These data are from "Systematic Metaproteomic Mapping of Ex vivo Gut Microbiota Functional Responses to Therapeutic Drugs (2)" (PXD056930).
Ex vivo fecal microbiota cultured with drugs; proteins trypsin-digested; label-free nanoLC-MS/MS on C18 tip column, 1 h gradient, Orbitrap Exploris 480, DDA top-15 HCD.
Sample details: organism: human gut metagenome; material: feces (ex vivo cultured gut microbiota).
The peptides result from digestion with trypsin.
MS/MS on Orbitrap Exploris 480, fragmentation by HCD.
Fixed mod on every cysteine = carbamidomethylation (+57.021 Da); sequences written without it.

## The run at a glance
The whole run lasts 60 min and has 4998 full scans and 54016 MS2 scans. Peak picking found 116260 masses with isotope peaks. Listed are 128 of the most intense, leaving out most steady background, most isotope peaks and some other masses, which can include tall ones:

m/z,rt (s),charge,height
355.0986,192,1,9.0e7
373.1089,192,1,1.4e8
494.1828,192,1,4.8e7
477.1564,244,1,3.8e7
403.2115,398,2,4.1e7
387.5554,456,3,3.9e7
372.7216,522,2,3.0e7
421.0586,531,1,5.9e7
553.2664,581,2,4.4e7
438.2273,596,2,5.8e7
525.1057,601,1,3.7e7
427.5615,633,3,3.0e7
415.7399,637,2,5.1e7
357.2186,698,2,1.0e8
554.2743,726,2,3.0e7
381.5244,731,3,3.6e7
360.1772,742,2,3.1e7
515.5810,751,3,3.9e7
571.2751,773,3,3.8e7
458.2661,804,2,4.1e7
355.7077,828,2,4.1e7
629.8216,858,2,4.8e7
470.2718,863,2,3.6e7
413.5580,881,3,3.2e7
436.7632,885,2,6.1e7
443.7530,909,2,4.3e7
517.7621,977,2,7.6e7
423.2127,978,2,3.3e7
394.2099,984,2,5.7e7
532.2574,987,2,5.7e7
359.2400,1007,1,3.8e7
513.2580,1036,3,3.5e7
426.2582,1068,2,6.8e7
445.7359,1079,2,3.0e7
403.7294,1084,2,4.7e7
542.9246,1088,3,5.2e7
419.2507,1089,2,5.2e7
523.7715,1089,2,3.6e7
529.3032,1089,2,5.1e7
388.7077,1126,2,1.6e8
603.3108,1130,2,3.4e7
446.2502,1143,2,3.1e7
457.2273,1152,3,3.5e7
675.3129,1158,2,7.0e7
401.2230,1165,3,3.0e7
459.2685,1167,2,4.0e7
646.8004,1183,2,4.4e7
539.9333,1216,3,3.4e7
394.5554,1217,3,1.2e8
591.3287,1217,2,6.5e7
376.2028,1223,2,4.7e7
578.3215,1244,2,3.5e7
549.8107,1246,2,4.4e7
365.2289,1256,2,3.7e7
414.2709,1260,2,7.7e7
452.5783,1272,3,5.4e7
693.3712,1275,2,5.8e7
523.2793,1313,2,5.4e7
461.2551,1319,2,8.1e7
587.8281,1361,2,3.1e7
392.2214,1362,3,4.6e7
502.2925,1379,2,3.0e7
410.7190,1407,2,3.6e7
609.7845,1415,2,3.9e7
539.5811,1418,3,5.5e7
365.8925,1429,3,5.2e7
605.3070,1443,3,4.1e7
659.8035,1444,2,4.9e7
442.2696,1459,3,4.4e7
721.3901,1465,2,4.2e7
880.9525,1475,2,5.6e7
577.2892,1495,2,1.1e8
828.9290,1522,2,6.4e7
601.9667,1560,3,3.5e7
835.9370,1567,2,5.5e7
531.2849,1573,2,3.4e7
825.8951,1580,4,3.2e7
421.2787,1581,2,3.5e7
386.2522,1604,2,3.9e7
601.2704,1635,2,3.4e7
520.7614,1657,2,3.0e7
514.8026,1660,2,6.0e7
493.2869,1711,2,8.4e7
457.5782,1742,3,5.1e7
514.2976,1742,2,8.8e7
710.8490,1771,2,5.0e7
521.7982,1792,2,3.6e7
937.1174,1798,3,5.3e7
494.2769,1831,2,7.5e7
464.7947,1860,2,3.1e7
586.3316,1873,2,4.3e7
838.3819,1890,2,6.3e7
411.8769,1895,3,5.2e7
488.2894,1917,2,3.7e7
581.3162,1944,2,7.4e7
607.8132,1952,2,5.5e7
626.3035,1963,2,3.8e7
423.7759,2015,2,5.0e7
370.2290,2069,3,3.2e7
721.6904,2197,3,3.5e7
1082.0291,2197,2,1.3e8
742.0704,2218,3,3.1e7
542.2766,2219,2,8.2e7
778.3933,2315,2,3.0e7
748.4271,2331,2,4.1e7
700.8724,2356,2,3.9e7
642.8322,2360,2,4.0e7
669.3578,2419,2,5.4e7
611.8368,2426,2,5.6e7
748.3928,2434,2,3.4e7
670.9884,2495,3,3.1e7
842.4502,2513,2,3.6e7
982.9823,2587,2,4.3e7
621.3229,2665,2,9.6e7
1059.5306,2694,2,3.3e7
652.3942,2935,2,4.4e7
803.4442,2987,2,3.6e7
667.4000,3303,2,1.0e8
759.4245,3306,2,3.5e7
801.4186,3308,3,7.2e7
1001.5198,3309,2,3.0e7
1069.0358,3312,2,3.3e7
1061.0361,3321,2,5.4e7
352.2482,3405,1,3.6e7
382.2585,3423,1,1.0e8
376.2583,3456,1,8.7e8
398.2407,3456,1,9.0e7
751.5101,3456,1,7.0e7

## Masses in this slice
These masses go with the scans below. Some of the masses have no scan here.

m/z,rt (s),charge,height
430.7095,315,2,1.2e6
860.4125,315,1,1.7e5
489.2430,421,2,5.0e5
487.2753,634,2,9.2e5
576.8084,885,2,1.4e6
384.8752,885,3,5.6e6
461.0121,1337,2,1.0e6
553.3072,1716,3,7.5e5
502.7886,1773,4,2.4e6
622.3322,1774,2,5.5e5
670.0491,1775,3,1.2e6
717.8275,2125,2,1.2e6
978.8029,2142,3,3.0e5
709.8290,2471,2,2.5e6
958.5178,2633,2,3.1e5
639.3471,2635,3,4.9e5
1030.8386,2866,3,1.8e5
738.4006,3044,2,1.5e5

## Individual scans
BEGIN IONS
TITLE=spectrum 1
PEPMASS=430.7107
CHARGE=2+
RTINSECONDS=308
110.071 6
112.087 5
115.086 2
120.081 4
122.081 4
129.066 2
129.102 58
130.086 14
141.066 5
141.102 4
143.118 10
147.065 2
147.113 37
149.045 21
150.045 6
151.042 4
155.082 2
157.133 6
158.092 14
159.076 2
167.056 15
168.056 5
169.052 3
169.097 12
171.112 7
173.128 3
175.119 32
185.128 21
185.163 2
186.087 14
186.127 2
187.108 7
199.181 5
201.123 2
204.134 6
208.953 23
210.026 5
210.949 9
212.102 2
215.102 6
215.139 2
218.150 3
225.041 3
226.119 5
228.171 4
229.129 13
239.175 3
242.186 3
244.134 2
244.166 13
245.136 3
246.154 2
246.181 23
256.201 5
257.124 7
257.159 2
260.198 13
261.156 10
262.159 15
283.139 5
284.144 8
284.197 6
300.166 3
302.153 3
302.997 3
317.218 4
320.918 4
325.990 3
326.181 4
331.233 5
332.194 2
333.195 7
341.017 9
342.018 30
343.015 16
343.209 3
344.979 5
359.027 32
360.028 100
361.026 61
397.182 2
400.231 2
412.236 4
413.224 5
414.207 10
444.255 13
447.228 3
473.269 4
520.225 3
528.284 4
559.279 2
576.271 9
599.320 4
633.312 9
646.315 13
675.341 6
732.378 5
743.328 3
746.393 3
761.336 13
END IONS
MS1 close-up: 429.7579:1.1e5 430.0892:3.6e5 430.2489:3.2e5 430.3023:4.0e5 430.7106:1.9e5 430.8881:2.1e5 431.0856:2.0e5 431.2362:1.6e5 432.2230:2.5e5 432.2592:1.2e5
Best hit: VDSDTPAR - 0.90
Annotated peaks:
mz,ion
112.087,Imm-R-NH3
158.092,y1-NH3
175.119,y1
187.108,a2
215.102,b2
229.129,y2-NH3
246.154,y2
326.181,y3-NH3
343.209,y3
444.255,y4
559.279,y5
646.315,y6
743.328,y7-H2O
761.336,y7

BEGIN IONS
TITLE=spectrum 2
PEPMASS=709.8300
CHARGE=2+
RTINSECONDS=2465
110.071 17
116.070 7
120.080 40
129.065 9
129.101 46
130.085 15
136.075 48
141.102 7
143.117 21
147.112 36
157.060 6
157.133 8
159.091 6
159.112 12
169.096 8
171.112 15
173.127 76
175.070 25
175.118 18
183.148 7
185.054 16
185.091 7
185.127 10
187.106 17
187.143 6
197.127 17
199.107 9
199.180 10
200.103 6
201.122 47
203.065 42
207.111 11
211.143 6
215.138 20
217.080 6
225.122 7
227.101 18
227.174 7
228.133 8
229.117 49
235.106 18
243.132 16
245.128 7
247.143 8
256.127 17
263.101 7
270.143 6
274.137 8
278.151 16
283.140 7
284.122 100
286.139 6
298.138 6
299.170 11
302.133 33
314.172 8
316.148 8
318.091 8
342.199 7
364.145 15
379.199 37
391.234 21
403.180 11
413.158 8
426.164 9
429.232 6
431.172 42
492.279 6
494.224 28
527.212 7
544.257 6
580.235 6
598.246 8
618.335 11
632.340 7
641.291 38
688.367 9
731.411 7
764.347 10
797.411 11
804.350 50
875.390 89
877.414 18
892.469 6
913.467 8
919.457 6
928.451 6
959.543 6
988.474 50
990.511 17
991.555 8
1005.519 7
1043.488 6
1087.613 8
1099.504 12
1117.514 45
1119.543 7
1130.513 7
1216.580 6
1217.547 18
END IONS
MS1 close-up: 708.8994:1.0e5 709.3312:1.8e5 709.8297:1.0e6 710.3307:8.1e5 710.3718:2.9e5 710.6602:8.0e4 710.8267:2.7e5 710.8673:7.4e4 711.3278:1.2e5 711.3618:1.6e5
Best hit: DSVEIAYFDTMK - 0.99
Annotated peaks:
mz,ion
120.080,Imm-F
129.101,y1-H2O
130.085,y1-NH3
136.075,Imm-Y
147.112,y1
157.133,IA-CO internal
159.112,SV-CO internal
169.096,SV-H2O internal
175.070,a2
185.054,b2-H2O
185.127,IA internal
187.106,SV internal
201.122,VE-CO internal
203.065,b2
207.111,AY-CO internal
215.138,EI-CO internal
217.080,DT internal
225.122,EI-H2O internal
229.117,VE internal
235.106,AY internal
243.132,EI internal
263.101,FD internal
274.137,a3
278.151,y2
284.122,b3-H2O
298.138,SVE-H2O internal
302.133,b3
316.148,SVE internal
342.199,VEI internal
364.145,FDT internal
379.199,y3
403.180,a4
426.164,YFD internal
429.232,SVEI internal
431.172,b4
494.224,y4
527.212,YFDT internal
544.257,b5
641.291,y5
804.350,y6
875.390,y7
988.474,y8
1099.504,y9-H2O
1117.514,y9
1216.580,y10

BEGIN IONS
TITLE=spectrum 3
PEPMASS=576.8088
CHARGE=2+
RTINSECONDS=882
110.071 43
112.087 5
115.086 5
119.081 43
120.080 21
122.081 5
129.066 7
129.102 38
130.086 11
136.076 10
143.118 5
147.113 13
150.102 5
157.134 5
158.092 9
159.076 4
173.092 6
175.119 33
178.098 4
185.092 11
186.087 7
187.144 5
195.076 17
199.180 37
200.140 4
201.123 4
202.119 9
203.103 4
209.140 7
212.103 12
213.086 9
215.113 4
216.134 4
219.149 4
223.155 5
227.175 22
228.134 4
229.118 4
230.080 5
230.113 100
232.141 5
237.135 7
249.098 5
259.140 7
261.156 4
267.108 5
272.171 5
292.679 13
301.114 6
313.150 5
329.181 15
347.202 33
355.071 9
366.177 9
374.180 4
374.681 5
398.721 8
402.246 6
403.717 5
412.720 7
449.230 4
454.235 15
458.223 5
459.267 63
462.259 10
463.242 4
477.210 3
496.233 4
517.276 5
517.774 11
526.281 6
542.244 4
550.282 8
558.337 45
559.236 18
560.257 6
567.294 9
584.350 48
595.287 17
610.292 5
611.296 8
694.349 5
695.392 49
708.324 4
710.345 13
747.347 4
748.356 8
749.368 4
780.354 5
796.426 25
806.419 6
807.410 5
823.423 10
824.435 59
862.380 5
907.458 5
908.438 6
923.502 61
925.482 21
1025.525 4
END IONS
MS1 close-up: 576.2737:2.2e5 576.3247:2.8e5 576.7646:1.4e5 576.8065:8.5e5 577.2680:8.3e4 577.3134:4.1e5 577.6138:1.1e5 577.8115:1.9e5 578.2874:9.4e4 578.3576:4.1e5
Best hit: TQVEHVGGLGR - 0.99
Annotated peaks:
mz,ion
110.071,Imm-H
112.087,Imm-R-NH3
158.092,y1-NH3
175.119,y1
200.140,QV-CO internal
201.123,VE-CO internal
202.119,a2
209.140,HV-CO internal
212.103,b2-H2O
213.086,b2-NH3
215.113,y2-NH3
228.134,QV internal
229.118,VE internal
230.113,b2
232.141,y2
237.135,HV internal
249.098,EH-H2O internal
267.108,EH internal
329.181,b3
366.177,VEH internal
402.246,y4
403.717,y8-H2O²⁺
412.720,y8²⁺
458.223,b4
459.267,y5
462.259,y9²⁺
517.276,y10-H2O²⁺
517.774,y10-NH3²⁺
526.281,y10²⁺
558.337,y6
595.287,b5
694.349,b6
695.392,y7
806.419,y8-H2O
807.410,y8-NH3
824.435,y8
923.502,y9

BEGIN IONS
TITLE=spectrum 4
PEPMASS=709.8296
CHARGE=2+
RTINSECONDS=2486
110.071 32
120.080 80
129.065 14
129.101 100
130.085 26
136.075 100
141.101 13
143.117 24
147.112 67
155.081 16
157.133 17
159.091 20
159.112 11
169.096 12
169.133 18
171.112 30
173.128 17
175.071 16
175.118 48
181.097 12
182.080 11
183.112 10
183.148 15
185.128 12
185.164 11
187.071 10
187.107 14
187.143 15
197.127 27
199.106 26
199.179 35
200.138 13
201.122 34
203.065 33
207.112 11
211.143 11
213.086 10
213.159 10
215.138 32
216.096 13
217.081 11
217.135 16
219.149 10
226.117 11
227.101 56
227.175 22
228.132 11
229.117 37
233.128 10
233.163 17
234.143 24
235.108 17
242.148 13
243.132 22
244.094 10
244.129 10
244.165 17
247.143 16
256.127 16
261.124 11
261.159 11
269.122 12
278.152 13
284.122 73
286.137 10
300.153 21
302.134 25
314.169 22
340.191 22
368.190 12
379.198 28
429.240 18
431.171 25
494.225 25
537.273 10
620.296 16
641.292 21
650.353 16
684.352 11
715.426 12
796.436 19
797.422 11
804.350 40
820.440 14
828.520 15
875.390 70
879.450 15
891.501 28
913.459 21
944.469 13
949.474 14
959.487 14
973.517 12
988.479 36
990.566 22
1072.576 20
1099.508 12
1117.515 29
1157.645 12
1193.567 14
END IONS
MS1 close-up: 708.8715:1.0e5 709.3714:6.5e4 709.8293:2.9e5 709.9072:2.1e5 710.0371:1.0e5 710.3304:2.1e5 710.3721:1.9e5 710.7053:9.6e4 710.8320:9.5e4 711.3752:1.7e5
The same precursor as scan 2 and at about the same time. The peaks in common include scan 2's y2, y3, y4, y5, y6, y7, y8 and y9.
Best hit: DSVEIAYFDTMK - 0.99
Annotated peaks:
mz,ion
120.080,Imm-F
129.101,y1-H2O
130.085,y1-NH3
136.075,Imm-Y
147.112,y1
175.071,a2
203.065,b2
261.124,y2-NH3
278.152,y2
284.122,b3-H2O
302.134,b3
314.169,EIA internal
379.198,y3
431.171,b4
494.225,y4
641.292,y5
804.350,y6
875.390,y7
988.479,y8
1099.508,y9-H2O
1117.515,y9

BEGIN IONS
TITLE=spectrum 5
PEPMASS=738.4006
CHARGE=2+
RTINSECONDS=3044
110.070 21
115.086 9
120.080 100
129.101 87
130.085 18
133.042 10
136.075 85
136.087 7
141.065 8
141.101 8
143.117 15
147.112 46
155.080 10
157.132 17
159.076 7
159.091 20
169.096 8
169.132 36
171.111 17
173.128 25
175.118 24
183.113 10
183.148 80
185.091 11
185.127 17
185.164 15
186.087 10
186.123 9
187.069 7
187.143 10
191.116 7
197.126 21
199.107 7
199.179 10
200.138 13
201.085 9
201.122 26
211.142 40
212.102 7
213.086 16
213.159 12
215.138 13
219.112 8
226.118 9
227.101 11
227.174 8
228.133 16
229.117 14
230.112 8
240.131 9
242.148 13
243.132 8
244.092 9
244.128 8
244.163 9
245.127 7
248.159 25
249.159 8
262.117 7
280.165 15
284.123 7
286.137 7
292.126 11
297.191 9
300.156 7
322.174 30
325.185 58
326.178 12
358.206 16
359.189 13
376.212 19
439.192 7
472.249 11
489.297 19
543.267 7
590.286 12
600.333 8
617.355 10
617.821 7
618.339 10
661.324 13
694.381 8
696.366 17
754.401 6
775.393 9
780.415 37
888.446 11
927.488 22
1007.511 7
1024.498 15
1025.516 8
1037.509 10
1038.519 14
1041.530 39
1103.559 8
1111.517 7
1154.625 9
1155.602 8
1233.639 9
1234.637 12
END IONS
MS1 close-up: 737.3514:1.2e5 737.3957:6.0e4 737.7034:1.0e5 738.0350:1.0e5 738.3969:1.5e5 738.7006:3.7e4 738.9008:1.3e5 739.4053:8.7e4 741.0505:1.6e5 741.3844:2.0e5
Best hit: [Gln->pyro-Glu]-QLPLNFYQIQTK - 0.99
Annotated peaks:
mz,ion
120.080,Imm-F
129.101,y1-H2O
130.085,y1-NH3
136.075,Imm-Y
147.112,y1
197.126,a2
248.159,y2
322.174,b3
325.185,PLN internal
358.206,y3-H2O
359.189,y3-NH3
376.212,y3
439.192,FYQ internal
472.249,PLNF internal
489.297,y4
600.333,y5-NH3
617.355,y5
617.821,y10-NH3²⁺
696.366,b6
780.415,y6
927.488,y7
1024.498,y8-NH3
1041.530,y8
1154.625,y9
1233.639,y10-H2O
1234.637,y10-NH3

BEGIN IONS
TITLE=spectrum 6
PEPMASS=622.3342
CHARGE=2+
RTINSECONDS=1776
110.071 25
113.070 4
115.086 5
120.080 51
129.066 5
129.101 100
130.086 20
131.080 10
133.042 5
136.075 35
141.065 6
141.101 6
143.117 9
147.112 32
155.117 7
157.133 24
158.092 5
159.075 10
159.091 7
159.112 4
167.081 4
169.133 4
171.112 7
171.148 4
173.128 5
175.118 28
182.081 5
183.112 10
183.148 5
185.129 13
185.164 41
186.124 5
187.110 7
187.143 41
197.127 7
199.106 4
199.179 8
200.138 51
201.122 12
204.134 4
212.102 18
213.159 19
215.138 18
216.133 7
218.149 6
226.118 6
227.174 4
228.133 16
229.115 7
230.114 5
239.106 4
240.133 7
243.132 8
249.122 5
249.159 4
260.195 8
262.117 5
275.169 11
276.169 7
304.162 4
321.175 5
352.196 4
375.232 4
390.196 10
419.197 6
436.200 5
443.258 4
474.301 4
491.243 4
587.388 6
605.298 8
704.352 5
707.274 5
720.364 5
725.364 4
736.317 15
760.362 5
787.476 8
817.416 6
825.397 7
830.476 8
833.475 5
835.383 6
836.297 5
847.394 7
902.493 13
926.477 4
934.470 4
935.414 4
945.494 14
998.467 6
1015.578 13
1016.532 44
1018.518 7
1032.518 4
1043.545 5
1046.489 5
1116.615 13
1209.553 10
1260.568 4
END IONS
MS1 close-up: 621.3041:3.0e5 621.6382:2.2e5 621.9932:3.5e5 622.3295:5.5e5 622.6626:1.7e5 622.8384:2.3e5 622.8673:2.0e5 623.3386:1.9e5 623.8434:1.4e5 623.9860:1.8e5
Best hit: NIADNELVLSR - 0.99
Annotated peaks:
mz,ion
158.092,y1-NH3
175.118,y1
200.138,a2
228.133,b2
375.232,y3
474.301,y4
587.388,y5
830.476,y7
945.494,y8
1016.532,y9

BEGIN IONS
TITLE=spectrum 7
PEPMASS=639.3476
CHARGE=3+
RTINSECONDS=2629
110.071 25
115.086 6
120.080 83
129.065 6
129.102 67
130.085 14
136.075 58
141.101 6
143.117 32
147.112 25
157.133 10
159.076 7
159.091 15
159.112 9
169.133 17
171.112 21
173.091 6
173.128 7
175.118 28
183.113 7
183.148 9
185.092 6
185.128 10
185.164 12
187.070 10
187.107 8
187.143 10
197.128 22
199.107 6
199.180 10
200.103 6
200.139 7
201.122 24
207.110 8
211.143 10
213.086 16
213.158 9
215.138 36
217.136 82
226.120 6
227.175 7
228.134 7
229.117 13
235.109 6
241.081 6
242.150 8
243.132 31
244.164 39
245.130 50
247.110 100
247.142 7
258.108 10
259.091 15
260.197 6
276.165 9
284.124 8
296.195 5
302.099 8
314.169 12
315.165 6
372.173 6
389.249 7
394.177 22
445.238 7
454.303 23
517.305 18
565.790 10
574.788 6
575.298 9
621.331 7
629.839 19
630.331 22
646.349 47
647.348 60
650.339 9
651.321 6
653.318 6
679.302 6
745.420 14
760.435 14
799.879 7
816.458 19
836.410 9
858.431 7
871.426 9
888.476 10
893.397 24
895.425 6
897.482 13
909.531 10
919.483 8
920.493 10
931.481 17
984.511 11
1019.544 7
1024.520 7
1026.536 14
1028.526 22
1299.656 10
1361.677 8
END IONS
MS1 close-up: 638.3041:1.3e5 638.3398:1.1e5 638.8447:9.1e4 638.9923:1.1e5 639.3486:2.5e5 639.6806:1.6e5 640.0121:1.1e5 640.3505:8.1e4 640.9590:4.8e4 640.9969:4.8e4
Best hit: IEALKADFPDAVEQLTR - 0.90
Annotated peaks:
mz,ion
120.080,Imm-F
175.118,y1
215.138,a2
243.132,b2
276.165,y2
284.124,PDA internal
314.169,b3
315.165,y5-NH3²⁺
389.249,y3
517.305,y4
646.349,y5
745.420,y6
816.458,y7
888.476,b8
931.481,y8
1028.526,y9
1361.677,y12
Apparently also in the isolation window: MLEEISSVEHIPEFVR, charge 3, m/z 638.99; its peaks: b2 245.130, y5 647.348, y6 760.435, y8 1026.536, y11 1299.656

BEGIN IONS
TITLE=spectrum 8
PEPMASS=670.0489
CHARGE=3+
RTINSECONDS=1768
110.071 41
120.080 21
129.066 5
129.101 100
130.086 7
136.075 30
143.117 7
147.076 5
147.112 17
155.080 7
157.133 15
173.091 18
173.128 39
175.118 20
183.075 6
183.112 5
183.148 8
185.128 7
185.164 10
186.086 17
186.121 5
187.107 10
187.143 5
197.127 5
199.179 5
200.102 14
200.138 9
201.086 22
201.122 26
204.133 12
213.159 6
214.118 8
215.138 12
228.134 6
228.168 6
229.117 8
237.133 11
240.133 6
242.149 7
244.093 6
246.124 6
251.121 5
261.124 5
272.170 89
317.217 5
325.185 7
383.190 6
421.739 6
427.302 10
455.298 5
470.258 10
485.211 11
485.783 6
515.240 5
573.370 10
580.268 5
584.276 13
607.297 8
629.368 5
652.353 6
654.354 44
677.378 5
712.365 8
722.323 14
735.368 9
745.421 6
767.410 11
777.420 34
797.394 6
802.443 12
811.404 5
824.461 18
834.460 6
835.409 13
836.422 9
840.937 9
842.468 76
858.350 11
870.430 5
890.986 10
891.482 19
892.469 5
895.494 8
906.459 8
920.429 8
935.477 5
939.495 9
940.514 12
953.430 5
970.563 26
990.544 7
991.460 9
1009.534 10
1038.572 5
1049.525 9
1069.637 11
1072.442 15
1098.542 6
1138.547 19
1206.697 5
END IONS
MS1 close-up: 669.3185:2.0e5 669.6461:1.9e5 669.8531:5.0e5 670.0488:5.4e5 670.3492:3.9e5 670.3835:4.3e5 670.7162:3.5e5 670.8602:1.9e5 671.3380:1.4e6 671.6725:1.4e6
Best hit: KVNIPSYHVKPGDVISVR - 0.99
Annotated peaks:
mz,ion
110.071,Imm-H
136.075,Imm-Y
175.118,y1
228.168,b2
325.185,b3-NH3
421.739,y8²⁺
427.302,a4
455.298,b4
470.258,b8²⁺
485.211,PSYH internal
485.783,y9²⁺
573.370,y5
652.353,b12-NH3²⁺
745.421,y7
777.420,y14²⁺
802.443,b7
824.461,b15²⁺
842.468,y8
890.986,y16²⁺
891.482,y16²⁺ isotope
939.495,b8
940.514,y17²⁺
970.563,y9
1038.572,b9
1069.637,y10
1206.697,y11

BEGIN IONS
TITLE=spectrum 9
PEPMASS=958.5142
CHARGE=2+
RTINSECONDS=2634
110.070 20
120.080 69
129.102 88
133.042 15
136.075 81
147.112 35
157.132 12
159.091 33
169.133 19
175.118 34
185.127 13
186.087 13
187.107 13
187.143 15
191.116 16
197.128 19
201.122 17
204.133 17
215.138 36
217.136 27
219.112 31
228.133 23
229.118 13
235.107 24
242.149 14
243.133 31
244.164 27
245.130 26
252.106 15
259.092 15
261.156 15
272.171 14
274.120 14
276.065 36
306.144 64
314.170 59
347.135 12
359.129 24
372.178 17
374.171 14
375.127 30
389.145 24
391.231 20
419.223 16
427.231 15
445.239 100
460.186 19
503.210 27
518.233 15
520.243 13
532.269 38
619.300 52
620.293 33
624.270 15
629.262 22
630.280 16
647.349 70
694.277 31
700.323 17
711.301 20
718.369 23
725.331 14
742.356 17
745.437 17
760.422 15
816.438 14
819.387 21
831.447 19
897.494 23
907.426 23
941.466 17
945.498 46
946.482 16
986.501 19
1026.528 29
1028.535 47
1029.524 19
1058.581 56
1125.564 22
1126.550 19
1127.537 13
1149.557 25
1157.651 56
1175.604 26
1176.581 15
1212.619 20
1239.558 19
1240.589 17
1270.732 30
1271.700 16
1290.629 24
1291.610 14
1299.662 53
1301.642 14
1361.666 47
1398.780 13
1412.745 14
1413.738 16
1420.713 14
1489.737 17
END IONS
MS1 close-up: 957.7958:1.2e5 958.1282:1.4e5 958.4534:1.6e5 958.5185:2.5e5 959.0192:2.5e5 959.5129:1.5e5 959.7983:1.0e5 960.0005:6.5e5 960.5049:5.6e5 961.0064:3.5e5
The same neutral mass as scan 7, at another charge and at about the same time. Shared peaks include that scan's b2, b3, y1, y9 and y12.
Best hit: IEALKADFPDAVEQLTR - 0.90
Annotated peaks:
mz,ion
120.080,Imm-F
175.118,y1
215.138,a2
243.133,b2
314.170,b3
1028.535,y9
1175.604,y10
1290.629,y11
1361.666,y12

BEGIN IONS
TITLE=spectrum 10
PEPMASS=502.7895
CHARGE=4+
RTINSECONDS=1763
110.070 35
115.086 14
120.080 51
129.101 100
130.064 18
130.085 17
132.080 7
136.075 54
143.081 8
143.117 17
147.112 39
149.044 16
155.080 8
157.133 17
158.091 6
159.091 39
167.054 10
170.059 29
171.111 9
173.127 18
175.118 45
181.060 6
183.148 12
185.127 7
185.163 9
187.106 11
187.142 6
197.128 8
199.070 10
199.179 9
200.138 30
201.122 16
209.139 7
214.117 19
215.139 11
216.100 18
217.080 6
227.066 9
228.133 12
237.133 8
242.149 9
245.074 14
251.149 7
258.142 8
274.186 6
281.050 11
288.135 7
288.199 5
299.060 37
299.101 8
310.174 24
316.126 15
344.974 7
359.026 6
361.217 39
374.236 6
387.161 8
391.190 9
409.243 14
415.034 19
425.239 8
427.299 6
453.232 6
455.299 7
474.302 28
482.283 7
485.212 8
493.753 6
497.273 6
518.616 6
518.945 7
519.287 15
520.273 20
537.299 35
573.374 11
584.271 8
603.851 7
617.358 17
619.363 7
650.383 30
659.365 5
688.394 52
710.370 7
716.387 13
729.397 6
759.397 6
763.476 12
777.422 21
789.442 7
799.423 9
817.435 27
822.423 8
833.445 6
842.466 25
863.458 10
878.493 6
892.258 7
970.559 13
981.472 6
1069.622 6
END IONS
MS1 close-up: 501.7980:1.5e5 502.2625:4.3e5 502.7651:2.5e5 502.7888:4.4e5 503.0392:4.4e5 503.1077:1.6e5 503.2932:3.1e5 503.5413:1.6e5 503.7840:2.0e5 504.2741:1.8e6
Same neutral mass as scan 8, in a different charge state and at about the same time. The peaks in common include scan 8's b4, y1, y5, y8, y9, y10 and y14²⁺.
Best hit: KVNIPSYHVKPGDVISVR - 0.99
Annotated peaks:
mz,ion
110.070,Imm-H
136.075,Imm-Y
158.091,y1-NH3
175.118,y1
274.186,y2
361.217,y3
427.299,a4
455.299,b4
474.302,y4
485.212,PSYH internal
518.616,y14³⁺
573.374,y5
603.851,y11²⁺
688.394,y6
759.397,b14-NH3²⁺
777.422,y14²⁺
842.466,y8
970.559,y9
1069.622,y10

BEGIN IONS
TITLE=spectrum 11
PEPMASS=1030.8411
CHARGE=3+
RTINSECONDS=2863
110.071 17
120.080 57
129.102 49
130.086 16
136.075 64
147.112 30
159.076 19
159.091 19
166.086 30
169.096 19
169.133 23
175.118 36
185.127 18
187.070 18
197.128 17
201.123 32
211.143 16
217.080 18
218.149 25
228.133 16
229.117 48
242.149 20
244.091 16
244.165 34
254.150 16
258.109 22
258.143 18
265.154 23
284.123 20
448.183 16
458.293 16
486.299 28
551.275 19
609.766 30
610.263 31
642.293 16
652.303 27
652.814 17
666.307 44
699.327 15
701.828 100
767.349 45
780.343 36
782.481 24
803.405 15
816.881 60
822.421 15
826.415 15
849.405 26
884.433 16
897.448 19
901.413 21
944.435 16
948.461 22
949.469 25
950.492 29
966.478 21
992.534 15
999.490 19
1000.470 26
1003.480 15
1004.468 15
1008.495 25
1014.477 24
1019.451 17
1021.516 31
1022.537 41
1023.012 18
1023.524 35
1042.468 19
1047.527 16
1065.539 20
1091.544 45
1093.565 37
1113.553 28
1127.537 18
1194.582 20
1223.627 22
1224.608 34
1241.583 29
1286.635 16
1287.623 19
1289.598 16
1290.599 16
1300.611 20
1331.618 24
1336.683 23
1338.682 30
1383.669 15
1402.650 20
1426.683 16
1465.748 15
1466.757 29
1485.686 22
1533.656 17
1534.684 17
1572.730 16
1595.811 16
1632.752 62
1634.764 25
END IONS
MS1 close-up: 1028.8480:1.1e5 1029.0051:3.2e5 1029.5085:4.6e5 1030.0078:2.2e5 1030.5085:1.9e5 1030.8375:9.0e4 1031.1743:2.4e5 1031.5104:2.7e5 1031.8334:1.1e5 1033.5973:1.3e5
Best hit: GEAFDPHQHQAIAMVPAPEGVASGTVVEVF - 0.90
Annotated peaks:
mz,ion
110.071,Imm-H
120.080,Imm-F
159.076,a2
166.086,y1
187.070,b2
228.133,GVA internal
258.109,b3
258.143,VAS internal
265.154,y2
284.123,PEG internal
609.766,b11²⁺
610.263,b11²⁺ isotope
666.307,b12²⁺
699.327,PHQHQA internal
701.828,b13²⁺
767.349,b14²⁺
816.881,b15²⁺
1127.537,b22²⁺
1241.583,b25-NH3²⁺
1290.599,b26-H2O²⁺
1331.618,b12
1402.650,b13
1632.752,b15

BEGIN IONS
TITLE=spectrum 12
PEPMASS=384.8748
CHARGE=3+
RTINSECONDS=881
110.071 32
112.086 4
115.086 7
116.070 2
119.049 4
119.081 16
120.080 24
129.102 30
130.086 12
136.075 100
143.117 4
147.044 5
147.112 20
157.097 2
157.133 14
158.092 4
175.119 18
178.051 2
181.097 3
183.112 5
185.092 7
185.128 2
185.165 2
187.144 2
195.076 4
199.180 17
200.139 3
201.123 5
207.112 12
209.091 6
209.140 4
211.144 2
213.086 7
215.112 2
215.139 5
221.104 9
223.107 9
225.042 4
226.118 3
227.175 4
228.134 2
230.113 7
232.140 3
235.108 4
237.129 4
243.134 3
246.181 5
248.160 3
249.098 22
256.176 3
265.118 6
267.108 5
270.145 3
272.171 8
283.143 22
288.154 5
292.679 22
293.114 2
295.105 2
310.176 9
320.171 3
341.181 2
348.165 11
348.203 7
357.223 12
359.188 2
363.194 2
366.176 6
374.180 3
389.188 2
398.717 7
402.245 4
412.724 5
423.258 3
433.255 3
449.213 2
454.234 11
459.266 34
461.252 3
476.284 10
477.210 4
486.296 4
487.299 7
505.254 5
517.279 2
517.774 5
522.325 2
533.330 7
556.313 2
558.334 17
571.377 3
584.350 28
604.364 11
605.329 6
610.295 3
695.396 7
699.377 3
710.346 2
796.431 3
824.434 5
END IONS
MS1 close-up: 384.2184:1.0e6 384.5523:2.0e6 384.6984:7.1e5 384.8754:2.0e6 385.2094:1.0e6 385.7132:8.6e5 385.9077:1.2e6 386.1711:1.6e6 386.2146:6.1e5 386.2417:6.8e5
The same neutral mass as scan 3, in a different charge state and at about the same time. Recurring here: that scan's y1, y2, y4, y5, y6, y7, y8 and y8²⁺.
Best hit: TQVEHVGGLGR - 0.99
Annotated peaks:
mz,ion
110.071,Imm-H
112.086,Imm-R-NH3
158.092,y1-NH3
175.119,y1
213.086,b2-NH3
215.112,y2-NH3
230.113,b2
232.140,y2
348.203,y7²⁺
402.245,y4
412.724,y8²⁺
459.266,y5
461.252,b9²⁺
517.279,y10-H2O²⁺
517.774,y10-NH3²⁺
558.334,y6
695.396,y7
824.434,y8
Apparently also in the isolation window: LIEPDPSKPR, charge 3, m/z 384.55; its peaks: b2 227.175, y2 272.171, y4 487.299, y5 584.350, y6 699.377, y7 796.431

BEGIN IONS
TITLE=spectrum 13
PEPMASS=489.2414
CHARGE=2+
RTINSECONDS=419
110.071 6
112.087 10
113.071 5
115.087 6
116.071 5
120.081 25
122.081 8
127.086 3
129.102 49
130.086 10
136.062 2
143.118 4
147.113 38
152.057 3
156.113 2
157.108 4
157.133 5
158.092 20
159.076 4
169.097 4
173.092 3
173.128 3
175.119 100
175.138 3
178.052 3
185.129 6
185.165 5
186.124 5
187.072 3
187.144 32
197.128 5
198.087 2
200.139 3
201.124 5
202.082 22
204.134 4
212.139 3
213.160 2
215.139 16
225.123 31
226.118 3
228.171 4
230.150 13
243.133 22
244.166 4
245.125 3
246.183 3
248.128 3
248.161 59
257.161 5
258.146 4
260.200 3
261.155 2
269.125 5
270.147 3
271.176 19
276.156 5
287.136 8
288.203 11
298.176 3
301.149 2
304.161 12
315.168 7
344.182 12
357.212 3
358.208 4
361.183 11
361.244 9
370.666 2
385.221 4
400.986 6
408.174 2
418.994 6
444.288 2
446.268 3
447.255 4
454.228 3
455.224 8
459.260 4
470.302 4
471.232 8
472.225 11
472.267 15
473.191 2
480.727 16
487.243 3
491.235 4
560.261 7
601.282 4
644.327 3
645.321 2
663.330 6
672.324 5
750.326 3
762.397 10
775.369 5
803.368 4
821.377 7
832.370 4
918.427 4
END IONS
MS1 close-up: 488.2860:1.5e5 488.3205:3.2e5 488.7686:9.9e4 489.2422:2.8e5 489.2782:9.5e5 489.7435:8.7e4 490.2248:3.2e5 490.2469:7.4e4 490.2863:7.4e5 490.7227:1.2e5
Best hit: RAMQNAMR - 0.98
Annotated peaks:
mz,ion
112.087,Imm-R-NH3
157.108,y1-H2O
158.092,y1-NH3
175.119,y1
301.149,b5²⁺
480.727,p-NH3²⁺
487.243,b4
491.235,y4
601.282,b5
644.327,a6
672.324,b6
750.326,y6
775.369,a7
803.368,b7
821.377,y7

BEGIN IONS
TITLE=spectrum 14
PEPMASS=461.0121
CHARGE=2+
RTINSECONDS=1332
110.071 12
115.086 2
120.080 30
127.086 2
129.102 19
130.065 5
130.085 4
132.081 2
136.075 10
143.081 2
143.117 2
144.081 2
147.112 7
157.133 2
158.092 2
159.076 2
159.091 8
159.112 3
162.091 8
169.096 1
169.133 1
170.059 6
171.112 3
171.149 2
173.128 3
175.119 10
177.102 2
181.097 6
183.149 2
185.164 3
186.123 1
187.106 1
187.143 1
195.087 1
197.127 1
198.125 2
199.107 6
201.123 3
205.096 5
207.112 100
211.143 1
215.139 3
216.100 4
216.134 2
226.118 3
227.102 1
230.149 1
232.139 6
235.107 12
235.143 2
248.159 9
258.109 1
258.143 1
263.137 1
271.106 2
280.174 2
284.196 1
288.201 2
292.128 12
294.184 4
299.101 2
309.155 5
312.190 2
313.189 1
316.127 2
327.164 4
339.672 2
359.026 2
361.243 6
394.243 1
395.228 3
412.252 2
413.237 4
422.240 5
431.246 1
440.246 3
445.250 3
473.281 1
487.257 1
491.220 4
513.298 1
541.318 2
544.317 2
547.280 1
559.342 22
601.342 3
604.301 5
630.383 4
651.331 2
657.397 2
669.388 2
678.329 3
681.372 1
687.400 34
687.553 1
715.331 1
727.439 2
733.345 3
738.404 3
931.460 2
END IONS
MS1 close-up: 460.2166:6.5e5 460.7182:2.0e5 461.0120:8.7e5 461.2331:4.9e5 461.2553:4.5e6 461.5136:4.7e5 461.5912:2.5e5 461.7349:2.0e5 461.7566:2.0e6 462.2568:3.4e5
Best hit: unknown

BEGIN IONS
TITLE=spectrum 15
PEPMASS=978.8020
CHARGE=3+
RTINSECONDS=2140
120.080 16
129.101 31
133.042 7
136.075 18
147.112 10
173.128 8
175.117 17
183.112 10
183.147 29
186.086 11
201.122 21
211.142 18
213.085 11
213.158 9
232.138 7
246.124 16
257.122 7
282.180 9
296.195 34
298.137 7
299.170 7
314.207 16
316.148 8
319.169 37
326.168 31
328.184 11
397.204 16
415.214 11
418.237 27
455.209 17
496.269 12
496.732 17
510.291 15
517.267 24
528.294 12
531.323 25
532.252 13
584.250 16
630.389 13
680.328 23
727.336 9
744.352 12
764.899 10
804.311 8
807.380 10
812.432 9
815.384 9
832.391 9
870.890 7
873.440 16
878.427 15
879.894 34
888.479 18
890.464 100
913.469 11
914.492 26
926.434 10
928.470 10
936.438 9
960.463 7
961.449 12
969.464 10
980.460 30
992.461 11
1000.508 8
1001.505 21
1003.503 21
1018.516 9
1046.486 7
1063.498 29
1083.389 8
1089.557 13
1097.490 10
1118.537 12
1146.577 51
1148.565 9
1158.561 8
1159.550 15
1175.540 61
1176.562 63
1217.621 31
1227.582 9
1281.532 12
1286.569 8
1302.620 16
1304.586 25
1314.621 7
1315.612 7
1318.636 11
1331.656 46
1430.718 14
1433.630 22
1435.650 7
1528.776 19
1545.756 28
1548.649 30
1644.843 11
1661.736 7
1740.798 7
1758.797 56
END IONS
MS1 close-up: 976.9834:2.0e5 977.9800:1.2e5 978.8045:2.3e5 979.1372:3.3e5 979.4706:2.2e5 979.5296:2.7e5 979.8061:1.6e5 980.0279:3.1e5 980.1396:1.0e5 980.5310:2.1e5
Best hit: FTKTEAEANALPLDEEGDDEEVIVGSR - 0.99
Annotated peaks:
mz,ion
120.080,Imm-F
175.117,y1
257.122,ANA internal
282.180,ALP internal
299.170,NAL internal
319.169,y3
326.168,PLD internal
418.237,y4
455.209,PLDE internal
496.732,b9²⁺
531.323,y5
532.252,b10²⁺
584.250,PLDEE internal
630.389,y6
807.380,b7
870.890,y16-H2O²⁺
878.427,b8
879.894,y16²⁺
888.479,y8
936.438,y17²⁺
992.461,b9
1003.503,y9
1046.486,b10-NH3
1063.498,b10
1118.537,y10
1158.561,b11-H2O
1159.550,b11-NH3
1175.540,y11
1176.562,b11
1286.569,y12-H2O
1304.586,y12
1433.630,y13
1548.649,y14
1661.736,y15
1740.798,y16-H2O
1758.797,y16
Apparently also in the isolation window: LSIVDVNAGAQPLYNQQK, charge 2, m/z 979.53; its peaks: y1 147.112, b2 201.122, b3 314.207, y4 517.267, y5 680.328, y7 890.464, y8 1018.516, y9 1089.557, y10 1146.577, y11 1217.621, y12 1331.656, y13 1430.718, y14 1545.756

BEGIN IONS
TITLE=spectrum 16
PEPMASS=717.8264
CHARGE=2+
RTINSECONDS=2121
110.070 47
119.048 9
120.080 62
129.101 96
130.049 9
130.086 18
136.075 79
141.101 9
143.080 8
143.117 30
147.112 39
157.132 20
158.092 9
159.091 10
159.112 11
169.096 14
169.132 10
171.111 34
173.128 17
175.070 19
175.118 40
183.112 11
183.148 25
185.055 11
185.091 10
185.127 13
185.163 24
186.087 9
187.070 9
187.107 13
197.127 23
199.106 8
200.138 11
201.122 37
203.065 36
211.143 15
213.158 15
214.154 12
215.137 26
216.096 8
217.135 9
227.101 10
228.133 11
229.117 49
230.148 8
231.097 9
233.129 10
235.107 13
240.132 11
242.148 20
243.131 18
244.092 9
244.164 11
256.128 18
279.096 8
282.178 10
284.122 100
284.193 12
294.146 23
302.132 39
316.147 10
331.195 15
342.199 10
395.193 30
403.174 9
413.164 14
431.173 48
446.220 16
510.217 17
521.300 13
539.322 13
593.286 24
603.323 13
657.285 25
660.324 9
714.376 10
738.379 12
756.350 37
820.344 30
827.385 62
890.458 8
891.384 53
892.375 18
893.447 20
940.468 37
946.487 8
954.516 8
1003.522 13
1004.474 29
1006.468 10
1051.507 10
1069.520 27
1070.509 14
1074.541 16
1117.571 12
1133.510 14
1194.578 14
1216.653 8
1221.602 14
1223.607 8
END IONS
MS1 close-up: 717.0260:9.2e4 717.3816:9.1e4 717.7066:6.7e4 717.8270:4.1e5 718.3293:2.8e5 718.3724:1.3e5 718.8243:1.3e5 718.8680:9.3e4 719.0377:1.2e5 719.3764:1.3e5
Compared with scan 2, the neutral mass is about 15.99 Da heavier. Recurring here: scan 2's b2, b3, b4 and y1. Shifted by that mass: scan 2's y2 to 294.146, y3 to 395.193, y4 to 510.217, y5 to 657.285, y6 to 820.344.
Best hit: DSVEIAYFDTM[Oxidation]K - 0.99
Annotated peaks:
mz,ion
120.080,Imm-F
129.101,y1-H2O
130.086,y1-NH3
136.075,Imm-Y
147.112,y1
175.070,a2
185.055,b2-H2O
203.065,b2
230.148,y2-CH4SO
284.122,b3-H2O
294.146,y2
302.132,b3
316.147,SVE internal
331.195,y3-CH4SO
342.199,VEI internal
395.193,y3
413.164,b4-H2O
431.173,b4
446.220,y4-CH4SO
510.217,y4
593.286,y5-CH4SO
657.285,y5
756.350,y6-CH4SO
820.344,y6
827.385,y7-CH4SO
891.384,y7
940.468,y8-CH4SO
1004.474,y8
1133.510,y9

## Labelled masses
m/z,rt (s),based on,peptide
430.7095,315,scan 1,VDSDTPAR
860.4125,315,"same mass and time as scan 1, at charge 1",VDSDTPAR
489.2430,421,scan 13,RAMQNAMR
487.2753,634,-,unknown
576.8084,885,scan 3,TQVEHVGGLGR
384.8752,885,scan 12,TQVEHVGGLGR
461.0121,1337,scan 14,unknown
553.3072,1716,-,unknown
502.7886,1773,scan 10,KVNIPSYHVKPGDVISVR
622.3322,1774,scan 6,NIADNELVLSR
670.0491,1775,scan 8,KVNIPSYHVKPGDVISVR
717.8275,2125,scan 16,DSVEIAYFDTM[Oxidation]K
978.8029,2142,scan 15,FTKTEAEANALPLDEEGDDEEVIVGSR
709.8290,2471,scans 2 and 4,DSVEIAYFDTMK
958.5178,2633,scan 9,IEALKADFPDAVEQLTR
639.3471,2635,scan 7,IEALKADFPDAVEQLTR
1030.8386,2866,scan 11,GEAFDPHQHQAIAMVPAPEGVASGTVVEVF
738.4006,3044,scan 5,[Gln->pyro-Glu]-QLPLNFYQIQTK